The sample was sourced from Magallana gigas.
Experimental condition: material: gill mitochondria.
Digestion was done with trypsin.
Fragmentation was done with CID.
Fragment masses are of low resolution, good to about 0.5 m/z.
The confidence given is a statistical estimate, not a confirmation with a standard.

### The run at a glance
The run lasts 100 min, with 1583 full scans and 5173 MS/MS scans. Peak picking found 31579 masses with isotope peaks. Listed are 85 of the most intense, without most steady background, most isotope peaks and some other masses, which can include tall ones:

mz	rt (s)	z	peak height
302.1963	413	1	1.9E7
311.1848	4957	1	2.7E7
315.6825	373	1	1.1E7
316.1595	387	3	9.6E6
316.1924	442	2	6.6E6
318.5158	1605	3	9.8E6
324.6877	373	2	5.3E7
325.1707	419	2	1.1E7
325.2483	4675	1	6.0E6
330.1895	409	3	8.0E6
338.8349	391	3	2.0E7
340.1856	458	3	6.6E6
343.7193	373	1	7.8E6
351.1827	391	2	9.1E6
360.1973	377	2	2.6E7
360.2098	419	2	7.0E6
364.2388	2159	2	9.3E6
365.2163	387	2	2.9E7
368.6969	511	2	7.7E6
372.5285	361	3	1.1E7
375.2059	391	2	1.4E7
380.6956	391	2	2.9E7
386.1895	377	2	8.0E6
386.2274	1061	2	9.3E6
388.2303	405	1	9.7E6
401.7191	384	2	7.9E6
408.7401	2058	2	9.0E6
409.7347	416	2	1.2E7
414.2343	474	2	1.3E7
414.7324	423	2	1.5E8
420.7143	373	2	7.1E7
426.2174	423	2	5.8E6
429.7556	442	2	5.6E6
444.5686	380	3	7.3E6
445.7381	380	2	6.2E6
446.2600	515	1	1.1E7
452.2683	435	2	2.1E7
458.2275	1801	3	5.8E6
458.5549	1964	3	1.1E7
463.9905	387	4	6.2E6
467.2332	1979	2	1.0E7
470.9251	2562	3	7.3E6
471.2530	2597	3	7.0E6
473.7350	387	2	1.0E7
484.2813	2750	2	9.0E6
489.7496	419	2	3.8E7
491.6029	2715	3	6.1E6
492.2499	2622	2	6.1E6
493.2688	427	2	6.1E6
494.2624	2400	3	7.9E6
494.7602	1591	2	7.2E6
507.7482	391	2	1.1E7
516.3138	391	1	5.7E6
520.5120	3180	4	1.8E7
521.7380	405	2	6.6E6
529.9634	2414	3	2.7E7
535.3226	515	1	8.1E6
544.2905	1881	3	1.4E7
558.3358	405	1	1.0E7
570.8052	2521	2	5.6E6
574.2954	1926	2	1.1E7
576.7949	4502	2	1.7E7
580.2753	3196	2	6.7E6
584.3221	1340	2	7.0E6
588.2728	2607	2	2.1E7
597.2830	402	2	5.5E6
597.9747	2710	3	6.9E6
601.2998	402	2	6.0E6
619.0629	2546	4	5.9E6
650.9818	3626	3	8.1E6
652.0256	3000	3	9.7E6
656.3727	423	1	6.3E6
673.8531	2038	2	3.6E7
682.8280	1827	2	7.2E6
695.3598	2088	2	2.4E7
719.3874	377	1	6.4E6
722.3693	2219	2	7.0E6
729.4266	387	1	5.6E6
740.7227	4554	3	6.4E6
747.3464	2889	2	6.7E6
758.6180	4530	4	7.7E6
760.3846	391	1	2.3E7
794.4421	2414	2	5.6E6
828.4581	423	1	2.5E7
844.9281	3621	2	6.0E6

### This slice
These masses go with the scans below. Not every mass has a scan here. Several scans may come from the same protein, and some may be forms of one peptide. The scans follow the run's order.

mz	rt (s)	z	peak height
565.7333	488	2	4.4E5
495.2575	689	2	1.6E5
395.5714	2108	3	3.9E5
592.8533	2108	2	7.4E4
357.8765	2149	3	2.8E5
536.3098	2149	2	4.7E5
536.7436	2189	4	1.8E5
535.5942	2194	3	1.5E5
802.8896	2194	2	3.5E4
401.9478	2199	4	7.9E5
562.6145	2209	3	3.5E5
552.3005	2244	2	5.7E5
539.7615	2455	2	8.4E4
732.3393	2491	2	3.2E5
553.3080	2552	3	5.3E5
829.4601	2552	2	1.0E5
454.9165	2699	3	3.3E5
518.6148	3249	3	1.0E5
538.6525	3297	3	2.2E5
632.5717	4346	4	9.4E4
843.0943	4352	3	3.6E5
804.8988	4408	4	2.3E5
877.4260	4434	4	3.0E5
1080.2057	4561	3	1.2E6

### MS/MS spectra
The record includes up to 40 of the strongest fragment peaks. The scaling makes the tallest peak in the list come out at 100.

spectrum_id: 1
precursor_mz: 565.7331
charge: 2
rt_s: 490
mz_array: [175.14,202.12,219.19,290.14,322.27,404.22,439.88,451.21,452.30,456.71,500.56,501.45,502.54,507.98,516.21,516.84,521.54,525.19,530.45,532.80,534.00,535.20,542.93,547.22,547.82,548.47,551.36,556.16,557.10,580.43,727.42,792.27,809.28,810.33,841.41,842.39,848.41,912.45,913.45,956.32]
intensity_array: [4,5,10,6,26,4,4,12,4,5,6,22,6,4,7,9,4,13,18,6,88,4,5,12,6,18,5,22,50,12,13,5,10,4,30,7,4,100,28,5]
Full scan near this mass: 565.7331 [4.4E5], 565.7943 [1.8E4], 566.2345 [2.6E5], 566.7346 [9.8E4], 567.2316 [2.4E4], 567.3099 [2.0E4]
Marked peaks: 175.14 is y1 +R, 322.27 is y2 +F, 451.21 is y3 +E, 580.43 is y4 +E, 727.42 is y5 +M[Oxidation], 841.41 is y6 +N, 912.45 is y7 +A, 456.71 is y7^2, 530.45 is y8^2 +M[Oxidation], 219.19 is b2 +AM[Oxidation], 290.14 is b3 +A, 404.22 is b4 +N, 551.36 is b5 +M[Oxidation], 809.28 is b7 +EE, 956.32 is b8 +F, 792.27 is b7-NH3, 557.10 is precursor-H2O^2, 452.30 is y3 isotope, 810.33 is b7 isotope, 842.39 is y6 isotope, 913.45 is y7 isotope
Proposed sequence: AM[Oxidation]ANM[Oxidation]EEFR - confident, 99%
Protein: Dynein beta chain, ciliary (CGI_10005381, K1PAG1, Magallana gigas)

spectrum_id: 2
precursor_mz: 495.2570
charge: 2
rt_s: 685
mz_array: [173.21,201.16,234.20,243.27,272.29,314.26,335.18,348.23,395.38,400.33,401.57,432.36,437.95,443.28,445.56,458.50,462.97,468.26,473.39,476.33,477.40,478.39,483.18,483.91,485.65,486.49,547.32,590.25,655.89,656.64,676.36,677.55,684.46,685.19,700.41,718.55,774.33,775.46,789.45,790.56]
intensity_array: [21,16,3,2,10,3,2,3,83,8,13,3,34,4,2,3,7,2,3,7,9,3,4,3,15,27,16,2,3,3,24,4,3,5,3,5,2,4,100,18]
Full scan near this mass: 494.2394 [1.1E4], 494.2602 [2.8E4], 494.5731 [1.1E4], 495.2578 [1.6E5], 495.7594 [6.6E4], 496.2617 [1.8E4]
Marked peaks: 272.29 is y2 +PR, 400.33 is y3 +Q, 547.32 is y4 +M[Oxidation], 676.36 is y5 +E, 789.45 is y6 +L, 395.38 is y6^2, 201.16 is b2 +TV, 314.26 is b3 +L, 443.28 is b4 +E, 590.25 is b5 +M[Oxidation], 700.41 is b6-H2O, 173.21 is a2, 486.49 is precursor-H2O^2, 677.55 is y5 isotope, 790.56 is y6 isotope
Proposed sequence: TVLEM[Oxidation]QPR - confident, 99%
Protein: Dynein beta chain, ciliary (CGI_10005381, K1PAG1, Magallana gigas)

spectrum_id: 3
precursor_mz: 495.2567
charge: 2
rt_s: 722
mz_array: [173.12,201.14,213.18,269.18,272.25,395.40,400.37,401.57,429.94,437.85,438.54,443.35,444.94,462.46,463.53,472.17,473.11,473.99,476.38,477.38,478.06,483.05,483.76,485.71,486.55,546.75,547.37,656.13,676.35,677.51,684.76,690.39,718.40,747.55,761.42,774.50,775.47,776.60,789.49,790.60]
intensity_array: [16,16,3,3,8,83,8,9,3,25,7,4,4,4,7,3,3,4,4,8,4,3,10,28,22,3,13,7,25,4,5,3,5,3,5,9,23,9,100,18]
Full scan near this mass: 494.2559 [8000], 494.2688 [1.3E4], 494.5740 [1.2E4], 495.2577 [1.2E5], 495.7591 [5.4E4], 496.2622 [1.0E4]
Same precursor as scan 2. Shared peaks include scan 2's b2, b4, y2, y3, y4, y5, y6 and y6^2.
Marked peaks: 272.25 is y2 +PR, 400.37 is y3 +Q, 547.37 is y4 +M[Oxidation], 676.35 is y5 +E, 789.49 is y6 +L, 395.40 is y6^2, 444.94 is y7^2 +V, 201.14 is b2 +TV, 443.35 is b4 +LE, 718.40 is b6 +M[Oxidation]Q, 173.12 is a2, 690.39 is a6, 677.51 is y5 isotope, 790.60 is y6 isotope
Proposed sequence: TVLEM[Oxidation]QPR - confident, 99%
Protein: Dynein beta chain, ciliary (CGI_10005381, K1PAG1, Magallana gigas)

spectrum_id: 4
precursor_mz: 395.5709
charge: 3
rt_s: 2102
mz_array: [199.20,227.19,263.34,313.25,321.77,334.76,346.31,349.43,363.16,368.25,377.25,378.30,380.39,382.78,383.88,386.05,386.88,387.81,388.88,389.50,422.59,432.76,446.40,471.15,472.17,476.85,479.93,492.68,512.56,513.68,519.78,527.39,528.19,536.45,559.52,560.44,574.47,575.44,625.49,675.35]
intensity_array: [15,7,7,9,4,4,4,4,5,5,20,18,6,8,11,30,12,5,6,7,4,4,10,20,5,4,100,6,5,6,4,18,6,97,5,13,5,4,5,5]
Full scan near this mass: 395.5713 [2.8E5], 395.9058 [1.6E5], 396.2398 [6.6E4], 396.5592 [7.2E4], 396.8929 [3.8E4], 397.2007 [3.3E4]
Marked peaks: 446.40 is y4, 560.44 is y5 +N, 479.93 is y8^2 +RLE, 536.45 is y9^2 +I, 227.19 is b2 +II, 625.49 is b5 +RLE, 313.25 is b5^2, 527.39 is y9-H2O^2, 199.20 is a2
Proposed sequence: IIRLENGLEK - confident, 99%
Protein: Dynein beta chain, ciliary (CGI_10005381, K1PAG1, Magallana gigas)

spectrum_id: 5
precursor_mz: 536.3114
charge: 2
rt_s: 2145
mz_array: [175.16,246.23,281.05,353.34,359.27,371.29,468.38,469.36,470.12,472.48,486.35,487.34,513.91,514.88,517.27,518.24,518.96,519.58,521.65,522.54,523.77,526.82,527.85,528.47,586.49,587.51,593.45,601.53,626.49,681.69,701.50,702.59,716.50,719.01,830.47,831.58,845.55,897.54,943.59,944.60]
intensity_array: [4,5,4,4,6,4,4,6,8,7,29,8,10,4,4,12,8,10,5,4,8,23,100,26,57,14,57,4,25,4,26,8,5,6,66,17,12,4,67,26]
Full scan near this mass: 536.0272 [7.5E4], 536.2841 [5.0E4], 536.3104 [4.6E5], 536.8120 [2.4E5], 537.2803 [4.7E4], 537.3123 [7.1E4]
Marked peaks: 175.16 is y1 +R, 246.23 is y2 +A, 359.27 is y3 +L, 586.49 is y5 +NL, 701.50 is y6 +D, 830.47 is y7 +E, 943.59 is y8 +L, 371.29 is b3 +KLE, 486.35 is b4 +D, 897.54 is b8, 353.34 is b3-H2O, 468.38 is b4-H2O, 469.36 is b4-NH3, 487.34 is b4 isotope, 587.51 is y5 isotope, 702.59 is y6 isotope, 831.58 is y7 isotope, 944.60 is y8 isotope
Proposed sequence: KLEDNLLAR - confident, 99%
Protein: Dynein beta chain, ciliary (CGI_10005381, K1PAG1, Magallana gigas)

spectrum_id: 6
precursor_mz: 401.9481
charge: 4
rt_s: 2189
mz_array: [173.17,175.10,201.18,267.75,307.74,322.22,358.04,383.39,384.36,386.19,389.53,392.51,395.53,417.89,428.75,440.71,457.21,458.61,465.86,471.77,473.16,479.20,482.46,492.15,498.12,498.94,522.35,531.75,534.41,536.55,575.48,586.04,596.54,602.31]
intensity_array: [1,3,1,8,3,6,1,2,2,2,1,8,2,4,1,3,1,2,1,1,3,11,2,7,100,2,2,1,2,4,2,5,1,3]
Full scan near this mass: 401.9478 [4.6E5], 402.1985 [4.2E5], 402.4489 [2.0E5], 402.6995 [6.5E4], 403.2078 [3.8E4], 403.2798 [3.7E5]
Marked peaks: 175.10 is y1 +R, 322.22 is y2 +F, 267.75 is y4^2 +PD, 417.89 is y6^2 +YH, 479.20 is y11^3, 498.12 is y12^3 +G, 536.55 is b9^2
Proposed sequence: IGDKEVEYHPDFR - confident, 99%
Protein: Dynein beta chain, ciliary (CGI_10005381, K1PAG1, Magallana gigas)

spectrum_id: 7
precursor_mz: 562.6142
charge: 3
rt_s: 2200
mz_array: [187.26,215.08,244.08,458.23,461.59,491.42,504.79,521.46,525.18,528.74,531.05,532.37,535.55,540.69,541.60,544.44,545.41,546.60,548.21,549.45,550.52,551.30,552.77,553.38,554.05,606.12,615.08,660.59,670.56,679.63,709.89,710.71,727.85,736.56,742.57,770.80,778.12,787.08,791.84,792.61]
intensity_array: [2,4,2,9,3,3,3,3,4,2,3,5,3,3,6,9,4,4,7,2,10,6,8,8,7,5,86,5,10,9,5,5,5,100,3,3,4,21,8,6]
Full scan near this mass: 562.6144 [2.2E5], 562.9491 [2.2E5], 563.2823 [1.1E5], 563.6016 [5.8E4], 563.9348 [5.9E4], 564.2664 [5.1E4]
Marked peaks: 615.08 is y11^2, 679.63 is y12^2 +E, 736.56 is y13^2 +N, 787.08 is y14^2 +T, 215.08 is b2 +IT, 458.23 is b4 +NE, 552.77 is b10^2, 670.56 is y12-H2O^2
Proposed sequence: ITNEPPTGM[Oxidation]FANLHK - fairly confident, 90%
Protein: Dynein beta chain, ciliary (CGI_10005381, K1PAG1, Magallana gigas)

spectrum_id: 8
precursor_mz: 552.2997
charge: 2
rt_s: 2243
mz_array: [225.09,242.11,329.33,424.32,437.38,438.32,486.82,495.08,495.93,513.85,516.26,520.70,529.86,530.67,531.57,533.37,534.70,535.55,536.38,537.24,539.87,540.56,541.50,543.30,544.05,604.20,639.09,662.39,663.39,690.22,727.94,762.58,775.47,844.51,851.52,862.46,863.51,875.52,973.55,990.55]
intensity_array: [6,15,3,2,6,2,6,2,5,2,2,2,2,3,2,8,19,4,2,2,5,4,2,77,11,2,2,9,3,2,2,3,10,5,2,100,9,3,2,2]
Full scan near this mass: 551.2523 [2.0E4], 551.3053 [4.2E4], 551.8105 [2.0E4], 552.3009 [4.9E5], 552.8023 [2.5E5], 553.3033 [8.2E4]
Marked peaks: 533.37 is y5, 662.39 is y6 +E, 775.47 is y7 +L, 862.46 is y8 +S, 495.93 is y9^2 +Q, 242.11 is b2 +IQ, 329.33 is b3 +S, 844.51 is y8-H2O, 486.82 is y9-H2O^2, 225.09 is b2-NH3, 424.32 is b4-H2O, 543.30 is precursor-H2O^2, 544.05 is precursor-NH3^2, 663.39 is y6 isotope, 863.51 is y8 isotope
Proposed sequence: IQSLESDLAK - confident, 99%
Protein: Dynein beta chain, ciliary (CGI_10005381, K1PAG1, Magallana gigas)

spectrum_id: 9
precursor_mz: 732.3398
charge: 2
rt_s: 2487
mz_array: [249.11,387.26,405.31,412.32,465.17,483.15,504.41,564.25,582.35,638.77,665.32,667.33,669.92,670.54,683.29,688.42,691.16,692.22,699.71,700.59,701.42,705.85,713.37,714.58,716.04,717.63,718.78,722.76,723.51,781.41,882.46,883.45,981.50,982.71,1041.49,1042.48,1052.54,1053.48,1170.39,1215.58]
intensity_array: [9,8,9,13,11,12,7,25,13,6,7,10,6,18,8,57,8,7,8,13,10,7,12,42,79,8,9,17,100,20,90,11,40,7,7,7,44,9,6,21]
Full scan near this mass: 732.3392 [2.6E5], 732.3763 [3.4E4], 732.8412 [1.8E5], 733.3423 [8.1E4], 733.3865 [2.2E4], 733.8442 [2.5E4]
Marked peaks: 405.31 is y3 +EEK, 504.41 is y4 +V, 667.33 is y5 +Y, 781.41 is y6 +N, 882.46 is y7 +T, 981.50 is y8 +V, 1052.54 is y9 +A, 1215.58 is y10 +Y, 249.11 is b2 +M[Oxidation]T, 412.32 is b3 +Y, 483.15 is b4 +A, 582.35 is b5 +V, 683.29 is b6 +T, 387.26 is y3-H2O, 465.17 is b4-H2O, 564.25 is b5-H2O, 665.32 is b6-H2O, 1041.49 is b9-H2O, 1042.48 is b9-NH3, 1170.39 is b10-H2O, 723.51 is precursor-H2O^2, 883.45 is y7 isotope, 1053.48 is y9 isotope
Proposed sequence: M[Oxidation]TYAVTNYVEEK - confident, 99%
Protein: Dynein beta chain, ciliary (CGI_10005381, K1PAG1, Magallana gigas)

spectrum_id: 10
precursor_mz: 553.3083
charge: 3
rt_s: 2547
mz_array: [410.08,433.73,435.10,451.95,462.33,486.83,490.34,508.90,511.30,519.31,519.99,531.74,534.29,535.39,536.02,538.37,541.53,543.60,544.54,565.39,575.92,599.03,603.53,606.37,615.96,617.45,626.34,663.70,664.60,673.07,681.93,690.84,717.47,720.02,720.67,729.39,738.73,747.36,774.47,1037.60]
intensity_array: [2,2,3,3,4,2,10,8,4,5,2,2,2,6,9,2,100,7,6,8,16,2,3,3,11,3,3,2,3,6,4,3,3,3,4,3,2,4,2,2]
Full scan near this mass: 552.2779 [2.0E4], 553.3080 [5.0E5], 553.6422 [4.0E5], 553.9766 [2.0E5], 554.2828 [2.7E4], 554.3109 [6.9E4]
Marked peaks: 490.34 is y4, 603.53 is y5 +L, 717.47 is y6 +N, 774.47 is y7 +G, 451.95 is y8^2 +K, 508.90 is y9^2 +N, 565.39 is y10^2 +L, 615.96 is y11^2 +T, 673.07 is y12^2 +N, 729.39 is y13^2 +L, 511.30 is b5-H2O, 1037.60 is b10-H2O, 575.92 is b11-H2O^2
Proposed sequence: EALNTLNKGNLTELK - confident, 99%
Protein: Dynein beta chain, ciliary (CGI_10005381, K1PAG1, Magallana gigas)

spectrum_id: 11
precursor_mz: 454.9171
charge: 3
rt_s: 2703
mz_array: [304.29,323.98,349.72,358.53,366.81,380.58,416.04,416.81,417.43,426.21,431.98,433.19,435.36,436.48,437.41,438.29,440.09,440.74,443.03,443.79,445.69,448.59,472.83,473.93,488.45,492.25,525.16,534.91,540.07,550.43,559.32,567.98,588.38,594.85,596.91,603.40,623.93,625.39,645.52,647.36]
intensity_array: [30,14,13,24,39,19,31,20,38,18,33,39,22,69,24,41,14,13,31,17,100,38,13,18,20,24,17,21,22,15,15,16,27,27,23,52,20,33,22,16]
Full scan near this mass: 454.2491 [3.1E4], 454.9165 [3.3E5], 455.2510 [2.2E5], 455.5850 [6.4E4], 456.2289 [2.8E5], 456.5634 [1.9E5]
Marked peaks: 304.29 is y2 +ER, 417.43 is y3 +L, 488.45 is y4 +A, 603.40 is y5 +D, 596.91 is y10^2, 625.39 is y11^2 +G, 647.36 is b6, 438.29 is b8^2 +LD, 473.93 is b9^2 +A, 594.85 is b11^2 +LE
Proposed sequence: LGQKGYLDALER - confident, 99%
Protein: Dynein beta chain, ciliary (CGI_10005381, K1PAG1, Magallana gigas)

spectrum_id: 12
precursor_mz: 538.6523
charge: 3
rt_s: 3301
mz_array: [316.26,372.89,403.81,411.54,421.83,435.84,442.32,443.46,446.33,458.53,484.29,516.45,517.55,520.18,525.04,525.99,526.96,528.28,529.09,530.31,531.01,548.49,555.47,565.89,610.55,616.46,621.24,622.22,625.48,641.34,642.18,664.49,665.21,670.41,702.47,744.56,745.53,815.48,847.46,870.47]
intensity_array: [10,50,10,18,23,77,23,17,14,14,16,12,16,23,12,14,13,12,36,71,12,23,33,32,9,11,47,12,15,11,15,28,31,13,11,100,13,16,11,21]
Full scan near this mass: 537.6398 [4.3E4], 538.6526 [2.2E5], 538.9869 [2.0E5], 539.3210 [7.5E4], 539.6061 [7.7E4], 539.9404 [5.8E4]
Marked peaks: 548.49 is y4, 744.56 is y6 +PV, 372.89 is y6^2, 446.33 is y7^2 +M[Oxidation], 530.31 is y9^2 +PA, 565.89 is y10^2 +A, 555.47 is b5, 870.47 is b8 +PAM[Oxidation], 435.84 is b8^2, 525.04 is b10-H2O^2, 484.29 is b4 or b9^2, 745.53 is y6 isotope
Proposed sequence: LKELAPAM[Oxidation]PVIFIR - fairly confident, 90%
Protein: Dynein beta chain, ciliary (CGI_10005381, K1PAG1, Magallana gigas)

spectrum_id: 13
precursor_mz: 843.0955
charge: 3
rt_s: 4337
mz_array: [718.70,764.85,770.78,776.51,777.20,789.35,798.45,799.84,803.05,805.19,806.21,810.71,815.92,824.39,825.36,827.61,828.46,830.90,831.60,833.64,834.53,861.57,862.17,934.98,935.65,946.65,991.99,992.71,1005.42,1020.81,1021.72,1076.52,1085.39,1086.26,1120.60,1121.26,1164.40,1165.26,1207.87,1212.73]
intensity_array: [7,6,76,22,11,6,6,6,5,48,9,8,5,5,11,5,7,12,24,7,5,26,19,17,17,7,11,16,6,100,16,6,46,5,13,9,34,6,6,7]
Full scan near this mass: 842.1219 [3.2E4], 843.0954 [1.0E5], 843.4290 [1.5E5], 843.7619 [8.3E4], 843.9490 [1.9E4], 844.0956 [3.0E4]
Marked peaks: 805.19 is y14^2, 934.98 is y16^2 +FL, 991.99 is y17^2 +N, 1020.81 is y18^2 +G, 1085.39 is y19^2 +E, 1120.60 is y20^2 +A, 1164.40 is y21^2 +S, 1207.87 is y22^2 +S, 789.35 is b8-NH3, 776.51 is y13^2 or y21^3, 861.57 is y7 or y15^2
Proposed sequence: LSSAEGNFLGDYALVENLETTKR - confident, 99%
Protein: Dynein beta chain, ciliary (CGI_10005381, K1PAG1, Magallana gigas)

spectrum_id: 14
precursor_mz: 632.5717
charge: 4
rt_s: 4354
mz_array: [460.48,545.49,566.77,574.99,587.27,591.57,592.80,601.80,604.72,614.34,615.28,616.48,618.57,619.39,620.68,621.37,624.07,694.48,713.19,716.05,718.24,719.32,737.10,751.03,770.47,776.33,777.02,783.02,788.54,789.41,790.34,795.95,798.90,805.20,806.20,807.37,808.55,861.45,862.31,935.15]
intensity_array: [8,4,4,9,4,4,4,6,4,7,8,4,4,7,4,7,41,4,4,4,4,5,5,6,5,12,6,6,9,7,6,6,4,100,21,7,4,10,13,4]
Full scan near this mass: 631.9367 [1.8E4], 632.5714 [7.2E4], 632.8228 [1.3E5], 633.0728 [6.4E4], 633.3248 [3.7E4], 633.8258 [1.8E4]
Marked peaks: 861.45 is y7, 776.33 is y13^2, 805.20 is y14^2 +G, 574.99 is y15^3 +L, 935.15 is y16^2 +F, 624.07 is y16^3, 788.54 is b8-H2O
Proposed sequence: LSSAEGNFLGDYALVENLETTKR - fairly confident, 90%
Protein: Dynein beta chain, ciliary (CGI_10005381, K1PAG1, Magallana gigas)

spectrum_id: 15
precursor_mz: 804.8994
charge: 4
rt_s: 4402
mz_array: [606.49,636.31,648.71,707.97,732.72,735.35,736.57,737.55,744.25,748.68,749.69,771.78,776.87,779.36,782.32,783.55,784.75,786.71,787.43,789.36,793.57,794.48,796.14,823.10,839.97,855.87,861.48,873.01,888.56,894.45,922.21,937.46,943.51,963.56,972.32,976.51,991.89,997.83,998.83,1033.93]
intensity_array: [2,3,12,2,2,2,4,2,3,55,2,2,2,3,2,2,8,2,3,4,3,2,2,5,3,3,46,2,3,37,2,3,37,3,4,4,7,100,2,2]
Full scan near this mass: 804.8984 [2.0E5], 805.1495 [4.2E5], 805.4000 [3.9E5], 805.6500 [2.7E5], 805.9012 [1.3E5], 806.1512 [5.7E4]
Marked peaks: 736.57 is y6, 963.56 is y8 +VQ, 648.71 is y16^3, 784.75 is y19^3 +M[Oxidation]NM[Oxidation], 861.48 is y21^3 +DD, 894.45 is y22^3 +V, 943.51 is y23^3 +F, 997.83 is y24^3 +Y, 636.31 is b5, 737.55 is y6 isotope
Proposed sequence: LIYFVDDM[Oxidation]NM[Oxidation]PEVDKYFTVQPHTLIR - fairly confident, 90%
Protein: Dynein beta chain, ciliary (CGI_10005381, K1PAG1, Magallana gigas)

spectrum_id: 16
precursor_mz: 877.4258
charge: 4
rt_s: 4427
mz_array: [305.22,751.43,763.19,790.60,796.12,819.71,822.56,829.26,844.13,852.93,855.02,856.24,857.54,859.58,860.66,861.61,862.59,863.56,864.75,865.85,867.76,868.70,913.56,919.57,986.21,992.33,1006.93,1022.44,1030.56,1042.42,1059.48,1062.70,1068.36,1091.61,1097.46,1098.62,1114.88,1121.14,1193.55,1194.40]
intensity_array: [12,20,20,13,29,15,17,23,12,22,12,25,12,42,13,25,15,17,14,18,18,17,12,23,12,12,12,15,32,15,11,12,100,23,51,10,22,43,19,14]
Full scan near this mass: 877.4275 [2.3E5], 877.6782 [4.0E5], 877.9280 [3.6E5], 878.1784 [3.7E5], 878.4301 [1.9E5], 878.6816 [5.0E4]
Marked peaks: 305.22 is y3 +SAK, 751.43 is y7, 822.56 is y8 +A, 1022.44 is y10 +AE, 763.19 is b21^3, 1193.55 is b22^2 +V, 852.93 is b24^3 +VA, 919.57 is b26^3 +EA, 1068.36 is b30^3, 1097.46 is b31^3 +S, 1121.14 is b32^3 +A, 1059.48 is b10-NH3, 992.33 is y28^3 or b28^3, 1030.56 is y29^3 or b29^3
Proposed sequence: TLGFNEDKGNFHNISLGQGQEVVAEAAM[Oxidation]DLSAK - fairly confident, 90%
Protein: Dynein beta chain, ciliary (CGI_10005381, K1PAG1, Magallana gigas)

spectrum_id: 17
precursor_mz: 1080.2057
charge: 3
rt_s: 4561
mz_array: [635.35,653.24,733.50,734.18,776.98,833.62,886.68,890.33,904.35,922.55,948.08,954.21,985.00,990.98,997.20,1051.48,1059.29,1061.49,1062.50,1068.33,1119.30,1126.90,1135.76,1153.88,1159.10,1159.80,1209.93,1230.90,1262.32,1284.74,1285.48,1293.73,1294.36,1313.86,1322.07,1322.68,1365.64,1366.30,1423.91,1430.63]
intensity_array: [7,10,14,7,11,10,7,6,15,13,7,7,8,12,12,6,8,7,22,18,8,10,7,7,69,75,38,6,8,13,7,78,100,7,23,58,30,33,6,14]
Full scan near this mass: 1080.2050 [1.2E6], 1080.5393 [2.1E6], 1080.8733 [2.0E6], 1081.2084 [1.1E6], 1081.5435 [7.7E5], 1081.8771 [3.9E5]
Marked peaks: 733.50 is y14^2, 776.98 is y15^2 +S, 833.62 is y16^2 +L, 890.33 is y17^2 +I, 1159.10 is y21^2, 1209.93 is y22^2 +T, 1293.73 is y24^2 +PA, 1322.68 is y25^2 +G, 1365.64 is y26^2 +S, 1430.63 is y27^2 +E, 997.20 is y28^3 +E, 1051.48 is y29^3 +Y, 653.24 is b6, 922.55 is b9 +PAT, 1284.74 is y24-H2O^2, 635.35 is b6-H2O, 904.35 is b9-H2O, 1062.50 is b20-H2O^2
Proposed sequence: SYEESGPATPM[Oxidation]FFILSPGVDPLKDVEALGR - fairly confident, 90%
Protein: Dynein beta chain, ciliary (CGI_10005381, K1PAG1, Magallana gigas)

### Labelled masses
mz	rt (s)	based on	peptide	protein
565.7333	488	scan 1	AM[Oxidation]ANM[Oxidation]EEFR	Dynein beta chain, ciliary (K1PAG1)
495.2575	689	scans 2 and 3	TVLEM[Oxidation]QPR	Dynein beta chain, ciliary (K1PAG1)
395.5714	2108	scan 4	IIRLENGLEK	Dynein beta chain, ciliary (K1PAG1)
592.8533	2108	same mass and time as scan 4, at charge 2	IIRLENGLEK	Dynein beta chain, ciliary (K1PAG1)
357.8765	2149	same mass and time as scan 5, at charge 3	KLEDNLLAR	Dynein beta chain, ciliary (K1PAG1)
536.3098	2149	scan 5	KLEDNLLAR	Dynein beta chain, ciliary (K1PAG1)
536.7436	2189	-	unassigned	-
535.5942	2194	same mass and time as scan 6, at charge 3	IGDKEVEYHPDFR	Dynein beta chain, ciliary (K1PAG1)
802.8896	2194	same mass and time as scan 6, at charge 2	IGDKEVEYHPDFR	Dynein beta chain, ciliary (K1PAG1)
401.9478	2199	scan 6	IGDKEVEYHPDFR	Dynein beta chain, ciliary (K1PAG1)
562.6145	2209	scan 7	ITNEPPTGM[Oxidation]FANLHK	Dynein beta chain, ciliary (K1PAG1)
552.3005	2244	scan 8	IQSLESDLAK	Dynein beta chain, ciliary (K1PAG1)
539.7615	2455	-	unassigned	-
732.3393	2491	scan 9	M[Oxidation]TYAVTNYVEEK	Dynein beta chain, ciliary (K1PAG1)
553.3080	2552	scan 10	EALNTLNKGNLTELK	Dynein beta chain, ciliary (K1PAG1)
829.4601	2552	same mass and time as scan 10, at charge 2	EALNTLNKGNLTELK	Dynein beta chain, ciliary (K1PAG1)
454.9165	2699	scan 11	LGQKGYLDALER	Dynein beta chain, ciliary (K1PAG1)
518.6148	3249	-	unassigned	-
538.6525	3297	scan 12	LKELAPAM[Oxidation]PVIFIR	Dynein beta chain, ciliary (K1PAG1)
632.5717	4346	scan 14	LSSAEGNFLGDYALVENLETTKR	Dynein beta chain, ciliary (K1PAG1)
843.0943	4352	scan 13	LSSAEGNFLGDYALVENLETTKR	Dynein beta chain, ciliary (K1PAG1)
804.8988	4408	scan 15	LIYFVDDM[Oxidation]NM[Oxidation]PEVDKYFTVQPHTLIR	Dynein beta chain, ciliary (K1PAG1)
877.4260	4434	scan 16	TLGFNEDKGNFHNISLGQGQEVVAEAAM[Oxidation]DLSAK	Dynein beta chain, ciliary (K1PAG1)
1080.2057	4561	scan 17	SYEESGPATPM[Oxidation]FFILSPGVDPLKDVEALGR	Dynein beta chain, ciliary (K1PAG1)

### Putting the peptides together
- Scans 1, 2, 3, 4, 5, 6, 7, 8, 9, 10, 11, 12, 13, 14, 15, 16 and 17: 15 peptides of Dynein beta chain, ciliary (CGI_10005381, K1PAG1, Magallana gigas). These scans cover residues 2516-2541, 3041-3050, 3137-3151, 3286-3295, 3465-3476, 3514-3526, 3594-3625, 3779-3787, 3838-3849, 3865-3927, 3990-4004, 4174-4181 and 4398-4411 of its 4464 residues.